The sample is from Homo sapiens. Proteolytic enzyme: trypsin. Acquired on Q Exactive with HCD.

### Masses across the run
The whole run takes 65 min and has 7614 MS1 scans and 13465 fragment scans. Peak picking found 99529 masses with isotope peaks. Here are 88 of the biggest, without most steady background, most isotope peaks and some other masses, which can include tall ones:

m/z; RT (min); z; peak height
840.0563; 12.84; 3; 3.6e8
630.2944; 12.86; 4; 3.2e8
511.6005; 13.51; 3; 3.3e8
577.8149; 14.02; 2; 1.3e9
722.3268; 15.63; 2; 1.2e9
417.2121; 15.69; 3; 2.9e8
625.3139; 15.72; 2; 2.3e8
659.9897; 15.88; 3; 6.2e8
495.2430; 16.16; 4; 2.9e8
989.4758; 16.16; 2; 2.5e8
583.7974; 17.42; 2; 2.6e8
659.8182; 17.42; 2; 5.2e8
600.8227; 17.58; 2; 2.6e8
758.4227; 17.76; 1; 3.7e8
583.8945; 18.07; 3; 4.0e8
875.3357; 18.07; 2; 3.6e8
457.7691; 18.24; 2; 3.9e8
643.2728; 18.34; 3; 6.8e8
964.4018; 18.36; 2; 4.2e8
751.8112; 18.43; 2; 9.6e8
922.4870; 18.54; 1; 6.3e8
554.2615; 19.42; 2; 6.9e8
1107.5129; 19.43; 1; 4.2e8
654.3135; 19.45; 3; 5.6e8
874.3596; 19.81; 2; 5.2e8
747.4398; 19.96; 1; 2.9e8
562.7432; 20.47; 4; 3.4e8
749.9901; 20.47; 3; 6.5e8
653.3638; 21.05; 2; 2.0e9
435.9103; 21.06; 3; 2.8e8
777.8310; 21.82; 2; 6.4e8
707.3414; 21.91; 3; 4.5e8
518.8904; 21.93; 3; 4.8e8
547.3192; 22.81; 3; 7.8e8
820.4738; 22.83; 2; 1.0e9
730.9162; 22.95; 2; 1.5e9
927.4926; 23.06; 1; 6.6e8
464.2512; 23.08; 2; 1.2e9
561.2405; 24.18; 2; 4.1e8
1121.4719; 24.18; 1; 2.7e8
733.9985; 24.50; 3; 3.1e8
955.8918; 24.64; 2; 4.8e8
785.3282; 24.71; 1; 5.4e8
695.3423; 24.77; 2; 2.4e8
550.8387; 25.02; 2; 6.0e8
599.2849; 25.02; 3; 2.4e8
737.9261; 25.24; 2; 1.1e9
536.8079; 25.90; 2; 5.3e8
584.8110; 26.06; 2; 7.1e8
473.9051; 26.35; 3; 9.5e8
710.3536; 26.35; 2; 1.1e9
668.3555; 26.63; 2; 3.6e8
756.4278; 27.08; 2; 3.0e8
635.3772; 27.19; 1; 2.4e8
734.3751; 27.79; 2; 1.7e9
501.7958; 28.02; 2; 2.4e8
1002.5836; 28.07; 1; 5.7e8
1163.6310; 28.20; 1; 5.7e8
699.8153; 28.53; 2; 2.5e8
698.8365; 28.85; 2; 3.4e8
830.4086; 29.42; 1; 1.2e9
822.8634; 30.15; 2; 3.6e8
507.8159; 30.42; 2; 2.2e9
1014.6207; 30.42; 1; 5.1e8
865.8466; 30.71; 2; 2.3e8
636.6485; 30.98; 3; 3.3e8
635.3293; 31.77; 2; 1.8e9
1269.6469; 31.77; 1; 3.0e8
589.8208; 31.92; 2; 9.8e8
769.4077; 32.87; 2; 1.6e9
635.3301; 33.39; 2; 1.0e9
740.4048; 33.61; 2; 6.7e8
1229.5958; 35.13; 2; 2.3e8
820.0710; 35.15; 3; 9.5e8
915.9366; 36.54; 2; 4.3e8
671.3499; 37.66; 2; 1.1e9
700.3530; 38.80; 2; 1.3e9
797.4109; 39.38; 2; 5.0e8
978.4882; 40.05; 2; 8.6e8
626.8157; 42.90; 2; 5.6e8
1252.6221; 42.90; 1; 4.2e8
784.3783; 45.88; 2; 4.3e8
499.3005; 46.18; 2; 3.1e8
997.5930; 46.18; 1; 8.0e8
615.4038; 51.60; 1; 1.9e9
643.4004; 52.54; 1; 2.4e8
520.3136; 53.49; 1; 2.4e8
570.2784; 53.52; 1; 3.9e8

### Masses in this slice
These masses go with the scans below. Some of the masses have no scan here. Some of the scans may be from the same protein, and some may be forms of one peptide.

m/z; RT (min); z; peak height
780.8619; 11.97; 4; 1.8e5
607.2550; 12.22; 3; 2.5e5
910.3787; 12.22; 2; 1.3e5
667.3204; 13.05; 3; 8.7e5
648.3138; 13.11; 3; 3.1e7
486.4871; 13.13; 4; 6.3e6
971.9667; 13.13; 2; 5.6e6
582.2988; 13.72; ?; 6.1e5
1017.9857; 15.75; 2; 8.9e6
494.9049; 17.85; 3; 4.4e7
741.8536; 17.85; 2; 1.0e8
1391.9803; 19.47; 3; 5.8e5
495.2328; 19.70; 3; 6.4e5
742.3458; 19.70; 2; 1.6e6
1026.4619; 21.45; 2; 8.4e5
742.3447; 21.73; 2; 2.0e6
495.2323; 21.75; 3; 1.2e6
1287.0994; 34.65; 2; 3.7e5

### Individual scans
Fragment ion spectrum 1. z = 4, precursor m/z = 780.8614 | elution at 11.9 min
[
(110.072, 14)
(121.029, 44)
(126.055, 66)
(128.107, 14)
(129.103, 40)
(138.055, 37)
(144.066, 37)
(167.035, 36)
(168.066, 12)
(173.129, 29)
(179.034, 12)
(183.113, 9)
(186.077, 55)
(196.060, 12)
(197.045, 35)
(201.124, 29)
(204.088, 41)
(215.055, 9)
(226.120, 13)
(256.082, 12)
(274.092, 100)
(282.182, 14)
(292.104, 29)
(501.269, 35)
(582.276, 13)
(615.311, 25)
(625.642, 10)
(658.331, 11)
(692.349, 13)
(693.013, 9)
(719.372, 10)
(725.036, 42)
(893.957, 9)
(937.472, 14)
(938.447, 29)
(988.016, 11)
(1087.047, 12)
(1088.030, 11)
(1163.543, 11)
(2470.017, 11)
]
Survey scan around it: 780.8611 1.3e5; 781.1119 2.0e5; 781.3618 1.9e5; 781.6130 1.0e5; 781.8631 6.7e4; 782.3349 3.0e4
Proposed peptide: unidentified

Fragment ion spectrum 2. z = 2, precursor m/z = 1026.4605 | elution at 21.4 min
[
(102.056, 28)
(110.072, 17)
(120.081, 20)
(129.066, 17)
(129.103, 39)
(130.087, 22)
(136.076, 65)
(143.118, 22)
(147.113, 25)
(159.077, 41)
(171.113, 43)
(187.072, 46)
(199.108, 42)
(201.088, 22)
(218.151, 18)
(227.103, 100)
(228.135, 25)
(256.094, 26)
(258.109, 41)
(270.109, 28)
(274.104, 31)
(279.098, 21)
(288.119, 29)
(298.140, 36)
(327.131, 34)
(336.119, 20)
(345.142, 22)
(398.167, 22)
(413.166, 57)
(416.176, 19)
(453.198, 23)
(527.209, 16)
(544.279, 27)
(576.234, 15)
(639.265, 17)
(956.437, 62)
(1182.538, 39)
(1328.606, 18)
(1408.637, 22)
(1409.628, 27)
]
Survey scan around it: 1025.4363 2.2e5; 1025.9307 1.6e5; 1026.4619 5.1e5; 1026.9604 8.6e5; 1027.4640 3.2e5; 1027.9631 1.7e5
Proposed peptide: VAGESAEPEPEPEADYYAK
How sure: 90%
Protein: Transforming growth factor beta-1 proprotein (TGFB1, P01137)
Assigned peaks:
102.056  imm(E)
129.103  y1-H2O
130.087  y1-NH3
136.076  imm(Y)
143.118  a2
147.113  y1
171.113  b2
218.151  y2
228.135  b3
256.094  internal GES-H2O
258.109  internal AGE
270.109  internal ESA-H2O
274.104  internal GES
288.119  internal ESA
298.140  internal AEP
345.142  internal AGES
413.166  internal PEAD
453.198  internal EPEP
544.279  y4
576.234  internal PEADY
639.265  internal PEPEAD
956.437  y8
1182.538  y10
1408.637  y12

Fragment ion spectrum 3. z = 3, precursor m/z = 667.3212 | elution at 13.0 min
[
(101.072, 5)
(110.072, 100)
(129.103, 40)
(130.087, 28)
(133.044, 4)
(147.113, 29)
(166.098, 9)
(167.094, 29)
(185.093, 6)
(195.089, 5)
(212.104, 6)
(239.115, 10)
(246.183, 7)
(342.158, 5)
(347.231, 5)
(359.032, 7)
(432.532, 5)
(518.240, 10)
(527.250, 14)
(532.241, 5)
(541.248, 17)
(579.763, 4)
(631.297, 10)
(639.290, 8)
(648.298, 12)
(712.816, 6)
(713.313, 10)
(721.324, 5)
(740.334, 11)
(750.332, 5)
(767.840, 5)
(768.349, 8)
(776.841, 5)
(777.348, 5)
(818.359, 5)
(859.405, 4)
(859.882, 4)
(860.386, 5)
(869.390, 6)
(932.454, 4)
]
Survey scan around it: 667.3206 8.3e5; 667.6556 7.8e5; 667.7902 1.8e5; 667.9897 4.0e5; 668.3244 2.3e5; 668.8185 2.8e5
Proposed peptide: HTTERDFH(cam)VDEQTTVK
How sure: 75%
Assigned peaks:
101.072  imm(Q)
110.072  imm(H)
129.103  y1-H2O
130.087  y1-NH3
147.113  y1
239.115  b2
246.183  y2
342.158  internal FH(cam)
347.231  y3
532.241  b8-H2O^2+
541.248  b8^2+
639.290  b10-H2O^2+
648.298  b10^2+
712.816  b11^2+
713.313  b11^2+ iso1
740.334  b6
767.840  b12-H2O^2+
776.841  b12^2+
777.348  b12^2+ iso1
818.359  b13-H2O^2+
869.390  b7-H2O

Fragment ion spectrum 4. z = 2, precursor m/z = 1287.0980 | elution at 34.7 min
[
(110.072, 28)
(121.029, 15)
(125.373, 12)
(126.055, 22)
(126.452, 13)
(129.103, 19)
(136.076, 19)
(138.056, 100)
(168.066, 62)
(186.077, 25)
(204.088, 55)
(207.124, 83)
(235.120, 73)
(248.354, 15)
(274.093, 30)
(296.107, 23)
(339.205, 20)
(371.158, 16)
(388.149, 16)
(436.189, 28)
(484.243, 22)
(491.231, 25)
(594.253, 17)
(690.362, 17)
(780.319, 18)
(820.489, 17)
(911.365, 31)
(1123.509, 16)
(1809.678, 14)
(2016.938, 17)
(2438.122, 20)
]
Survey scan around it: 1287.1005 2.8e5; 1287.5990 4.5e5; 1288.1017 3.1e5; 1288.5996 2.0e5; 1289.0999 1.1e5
Proposed peptide: C(cam)YPHPGSELPLQALVMGEGTC(cam)EK
How sure: 60%
Protein: Insulin-like growth factor-binding protein 2 (IGFBP2, P18065), if the peptide is right
Assigned peaks:
110.072  imm(H)
129.103  y1-H2O
136.076  imm(Y)
296.107  a2
339.205  internal PLQ
371.158  internal PGSE
436.189  y3
484.243  internal PGSEL
594.253  y5
780.319  y7
911.365  y8
1123.509  y10

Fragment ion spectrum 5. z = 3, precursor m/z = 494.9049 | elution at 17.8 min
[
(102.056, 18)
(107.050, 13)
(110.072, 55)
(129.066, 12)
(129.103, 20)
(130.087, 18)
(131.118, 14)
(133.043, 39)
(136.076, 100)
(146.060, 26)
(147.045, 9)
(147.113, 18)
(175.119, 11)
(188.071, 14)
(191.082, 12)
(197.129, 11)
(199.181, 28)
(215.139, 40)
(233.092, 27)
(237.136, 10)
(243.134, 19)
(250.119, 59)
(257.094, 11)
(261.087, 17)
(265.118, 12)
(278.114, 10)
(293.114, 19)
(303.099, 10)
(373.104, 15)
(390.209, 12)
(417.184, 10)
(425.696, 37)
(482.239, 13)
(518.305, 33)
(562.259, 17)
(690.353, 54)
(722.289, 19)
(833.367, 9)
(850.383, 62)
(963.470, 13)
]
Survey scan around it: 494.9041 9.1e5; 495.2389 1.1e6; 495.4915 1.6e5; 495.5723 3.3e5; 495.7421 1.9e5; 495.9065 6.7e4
Proposed peptide: NYELLC(cam)GDNTRK
How sure: 99%
Assigned peaks:
102.056  imm(E)
129.103  y1-H2O
130.087  y1-NH3
133.043  imm(C(cam))
136.076  imm(Y)
147.113  y1
215.139  internal EL-CO
243.134  internal EL
250.119  a2
261.087  b2-NH3
265.118  internal YE-CO
278.114  b2
293.114  internal YE
417.184  y7-NH3^2+
425.696  y7^2+
482.239  y8^2+
518.305  y4
690.353  y6
850.383  b7
963.470  y8

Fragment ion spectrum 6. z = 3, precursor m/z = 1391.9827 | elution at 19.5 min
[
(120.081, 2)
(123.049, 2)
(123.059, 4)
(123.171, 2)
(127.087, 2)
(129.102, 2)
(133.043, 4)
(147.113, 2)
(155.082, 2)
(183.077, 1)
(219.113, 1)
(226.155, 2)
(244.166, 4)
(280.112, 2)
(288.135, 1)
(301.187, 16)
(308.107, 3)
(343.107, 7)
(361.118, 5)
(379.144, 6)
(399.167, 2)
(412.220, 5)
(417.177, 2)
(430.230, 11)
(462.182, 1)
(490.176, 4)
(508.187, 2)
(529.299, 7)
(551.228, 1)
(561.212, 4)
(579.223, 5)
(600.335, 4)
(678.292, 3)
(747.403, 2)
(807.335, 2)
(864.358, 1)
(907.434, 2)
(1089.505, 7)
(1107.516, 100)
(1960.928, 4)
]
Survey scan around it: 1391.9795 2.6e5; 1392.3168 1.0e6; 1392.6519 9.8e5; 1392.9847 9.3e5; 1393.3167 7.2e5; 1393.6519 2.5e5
Proposed peptide: no confident match

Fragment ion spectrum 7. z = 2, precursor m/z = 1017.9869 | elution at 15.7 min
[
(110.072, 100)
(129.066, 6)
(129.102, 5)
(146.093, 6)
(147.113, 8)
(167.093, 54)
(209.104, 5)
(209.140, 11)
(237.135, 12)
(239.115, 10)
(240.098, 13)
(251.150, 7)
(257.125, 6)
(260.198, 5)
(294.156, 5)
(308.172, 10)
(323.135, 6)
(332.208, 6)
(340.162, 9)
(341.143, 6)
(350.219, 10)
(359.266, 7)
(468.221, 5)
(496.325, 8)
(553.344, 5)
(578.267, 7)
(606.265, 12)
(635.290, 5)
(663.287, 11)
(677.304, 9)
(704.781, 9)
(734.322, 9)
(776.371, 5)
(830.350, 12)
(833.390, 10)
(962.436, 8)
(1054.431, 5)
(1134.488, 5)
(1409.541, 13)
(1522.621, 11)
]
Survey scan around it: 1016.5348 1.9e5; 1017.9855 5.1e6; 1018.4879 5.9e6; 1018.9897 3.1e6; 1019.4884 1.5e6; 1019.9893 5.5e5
Proposed peptide: QQTQH(cam)AVEGDC(cam)DIHVLK
How sure: 35%
Assigned peaks:
110.072  imm(H)
129.102  y1-H2O
147.113  y1
209.140  internal HV-CO
237.135  internal HV
239.115  b2-H2O
240.098  b2-NH3
251.150  internal IH
257.125  b2
260.198  y2
340.162  b3-H2O
341.143  b3-NH3
350.219  internal IHV
359.266  y3
468.221  b4-H2O
496.325  y4
663.287  b5-NH3
704.781  b12-H2O^2+
734.322  b6-NH3
830.350  b14-NH3^2+
833.390  b7-NH3
962.436  b8-NH3
1134.488  b10-NH3
1409.541  b12-NH3
1522.621  b13-NH3

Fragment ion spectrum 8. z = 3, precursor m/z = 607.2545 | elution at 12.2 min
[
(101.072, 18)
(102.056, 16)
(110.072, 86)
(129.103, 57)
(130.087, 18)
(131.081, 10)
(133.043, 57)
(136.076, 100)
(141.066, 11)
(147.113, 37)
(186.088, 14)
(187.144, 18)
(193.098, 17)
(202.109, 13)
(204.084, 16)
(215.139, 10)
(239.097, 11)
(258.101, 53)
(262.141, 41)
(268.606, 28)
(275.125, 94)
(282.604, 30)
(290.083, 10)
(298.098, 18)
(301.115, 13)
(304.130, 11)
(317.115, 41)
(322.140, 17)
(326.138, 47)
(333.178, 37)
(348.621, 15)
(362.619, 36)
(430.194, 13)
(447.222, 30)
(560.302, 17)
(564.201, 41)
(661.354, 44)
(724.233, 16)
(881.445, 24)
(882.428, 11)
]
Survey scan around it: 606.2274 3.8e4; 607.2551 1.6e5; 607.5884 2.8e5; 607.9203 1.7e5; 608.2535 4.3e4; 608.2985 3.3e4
Proposed peptide: HHC(cam)EC(cam)SQGYTLNADK
How sure: 99%
Protein: Matrilin-3 (MATN3, O15232)
Assigned peaks:
101.072  imm(Q)
102.056  imm(E)
110.072  imm(H)
129.103  y1-H2O
130.087  y1-NH3
133.043  imm(C(cam))
136.076  imm(Y)
147.113  y1
186.088  internal QG
187.144  internal TL-CO
215.139  internal TL
262.141  y2
275.125  b2
282.604  b4^2+
290.083  internal C(cam)E
298.098  internal HC(cam)
301.115  internal NAD
304.130  internal GYT-H2O
322.140  internal GYT
333.178  y3
362.619  b5^2+
430.194  y4-NH3
447.222  y4
560.302  y5
564.201  b4
661.354  y6
724.233  b5
881.445  y8

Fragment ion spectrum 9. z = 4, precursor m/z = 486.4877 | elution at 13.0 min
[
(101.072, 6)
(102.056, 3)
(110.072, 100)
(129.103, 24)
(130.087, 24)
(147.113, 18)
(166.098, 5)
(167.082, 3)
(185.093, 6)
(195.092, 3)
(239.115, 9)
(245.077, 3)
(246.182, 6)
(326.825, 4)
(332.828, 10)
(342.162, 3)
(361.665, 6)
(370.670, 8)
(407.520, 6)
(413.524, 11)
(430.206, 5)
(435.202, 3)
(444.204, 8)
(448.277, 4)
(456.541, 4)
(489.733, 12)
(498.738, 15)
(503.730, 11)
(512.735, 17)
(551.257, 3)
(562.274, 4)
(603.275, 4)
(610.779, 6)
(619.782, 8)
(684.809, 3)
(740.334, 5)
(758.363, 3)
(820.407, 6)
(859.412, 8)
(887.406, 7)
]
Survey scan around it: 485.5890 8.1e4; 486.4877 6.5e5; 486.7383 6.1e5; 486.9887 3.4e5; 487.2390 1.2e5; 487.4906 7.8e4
Proposed peptide: HTTERDFHVDEQTTVK
How sure: 99%
Assigned peaks:
101.072  imm(Q)
102.056  imm(E)
110.072  imm(H)
129.103  y1-H2O
130.087  y1-NH3
147.113  y1
239.115  b2
245.077  internal DE
246.182  y2
342.162  b8^3+
361.665  b6-H2O^2+
370.670  b6^2+
413.524  b10^3+
435.202  b7-H2O^2+
444.204  b7^2+
448.277  y4
456.541  b11^3+
503.730  b8-H2O^2+
512.735  b8^2+
562.274  b9^2+
610.779  b10-H2O^2+
619.782  b10^2+
740.334  b6
820.407  y7
859.412  a7
887.406  b7

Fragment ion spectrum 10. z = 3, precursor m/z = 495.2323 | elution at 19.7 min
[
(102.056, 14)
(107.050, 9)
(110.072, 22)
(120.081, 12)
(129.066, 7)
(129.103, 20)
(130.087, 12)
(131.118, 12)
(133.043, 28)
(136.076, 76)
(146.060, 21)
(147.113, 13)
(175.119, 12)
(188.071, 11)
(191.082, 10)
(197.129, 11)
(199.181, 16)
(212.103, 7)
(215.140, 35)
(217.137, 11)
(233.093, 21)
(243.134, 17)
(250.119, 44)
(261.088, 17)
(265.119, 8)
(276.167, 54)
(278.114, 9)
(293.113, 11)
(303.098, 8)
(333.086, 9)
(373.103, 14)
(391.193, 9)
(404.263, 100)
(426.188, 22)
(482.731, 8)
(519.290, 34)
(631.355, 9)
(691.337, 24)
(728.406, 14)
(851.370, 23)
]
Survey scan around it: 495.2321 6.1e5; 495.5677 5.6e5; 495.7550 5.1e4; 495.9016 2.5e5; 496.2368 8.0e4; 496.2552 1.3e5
Compared with scan 5, this peptide measures about 0.98 Da heavier. The peaks in common include scan 5's b2 and y1. Shifted by that mass, divided by the ion's charge: scan 5's y4 to 519.290, y6 to 691.337, y7^2+ to 426.188, y8^2+ to 482.731.
Proposed peptide: NYELLC(cam)GDN(deam)TRK
How sure: 99%
Assigned peaks:
102.056  imm(E)
129.103  y1-H2O
130.087  y1-NH3
133.043  imm(C(cam))
136.076  imm(Y)
147.113  y1
215.140  internal EL-CO
243.134  internal EL
250.119  a2
261.088  b2-NH3
265.119  internal YE-CO
278.114  b2
293.113  internal YE
333.086  internal C(cam)GD
404.263  y3
426.188  y7^2+
482.731  y8^2+
519.290  y4
691.337  y6
851.370  y7

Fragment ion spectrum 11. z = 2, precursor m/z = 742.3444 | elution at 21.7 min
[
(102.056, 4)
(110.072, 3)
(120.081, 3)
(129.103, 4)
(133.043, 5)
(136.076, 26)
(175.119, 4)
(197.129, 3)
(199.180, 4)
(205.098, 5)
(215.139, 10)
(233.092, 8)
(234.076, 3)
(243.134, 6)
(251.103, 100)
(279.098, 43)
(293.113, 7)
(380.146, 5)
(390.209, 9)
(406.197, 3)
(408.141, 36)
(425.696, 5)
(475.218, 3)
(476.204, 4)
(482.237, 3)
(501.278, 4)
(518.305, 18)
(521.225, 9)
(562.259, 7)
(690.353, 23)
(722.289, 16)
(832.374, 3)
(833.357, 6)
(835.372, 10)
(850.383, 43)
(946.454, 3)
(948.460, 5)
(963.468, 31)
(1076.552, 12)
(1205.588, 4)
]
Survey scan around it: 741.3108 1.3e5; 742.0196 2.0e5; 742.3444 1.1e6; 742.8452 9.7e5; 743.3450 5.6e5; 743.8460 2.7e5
Relative to scan 5, the neutral mass is about 0.98 Da heavier. Shared peaks include scan 5's y4, y6, y7^2+, y8 and y8^2+. Shifted by that mass: that scan's b2 to 279.098.
Proposed peptide: N(deam)YELLC(cam)GDNTRK
How sure: 98%
Assigned peaks:
102.056  imm(E)
129.103  y1-H2O
133.043  imm(C(cam))
136.076  imm(Y)
215.139  internal EL-CO
243.134  internal EL
251.103  a2
279.098  b2
293.113  internal YE
380.146  a3
406.197  internal YEL
408.141  b3
425.696  y7^2+
482.237  y8^2+
501.278  y4-NH3
518.305  y4
521.225  b4
690.353  y6
832.374  y7-H2O
833.357  b7-H2O
850.383  y7
963.468  y8
1076.552  y9
1205.588  y10

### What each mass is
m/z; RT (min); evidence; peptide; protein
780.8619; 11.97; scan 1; unknown; -
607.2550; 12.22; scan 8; HHC(cam)EC(cam)SQGYTLNADK; MATN3
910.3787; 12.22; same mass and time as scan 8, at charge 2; HHC(cam)EC(cam)SQGYTLNADK; MATN3
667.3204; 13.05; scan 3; HTTERDFH(cam)VDEQTTVK (uncertain); -
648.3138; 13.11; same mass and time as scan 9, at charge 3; HTTERDFHVDEQTTVK; -
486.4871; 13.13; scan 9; HTTERDFHVDEQTTVK; -
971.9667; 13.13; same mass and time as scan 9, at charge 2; HTTERDFHVDEQTTVK; -
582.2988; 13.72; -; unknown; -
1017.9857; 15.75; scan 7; QQTQH(cam)AVEGDC(cam)DIHVLK (only a guess); -
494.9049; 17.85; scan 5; NYELLC(cam)GDNTRK; -
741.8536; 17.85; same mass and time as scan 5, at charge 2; NYELLC(cam)GDNTRK; -
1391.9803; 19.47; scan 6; unknown; -
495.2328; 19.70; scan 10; NYELLC(cam)GDN(deam)TRK; -
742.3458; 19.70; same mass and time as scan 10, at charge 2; NYELLC(cam)GDN(deam)TRK; -
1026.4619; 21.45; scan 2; VAGESAEPEPEPEADYYAK; TGFB1
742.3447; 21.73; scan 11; N(deam)YELLC(cam)GDNTRK; -
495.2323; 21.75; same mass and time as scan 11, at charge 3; N(deam)YELLC(cam)GDNTRK; -
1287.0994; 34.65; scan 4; C(cam)YPHPGSELPLQALVMGEGTC(cam)EK (uncertain); IGFBP2, if the peptide is right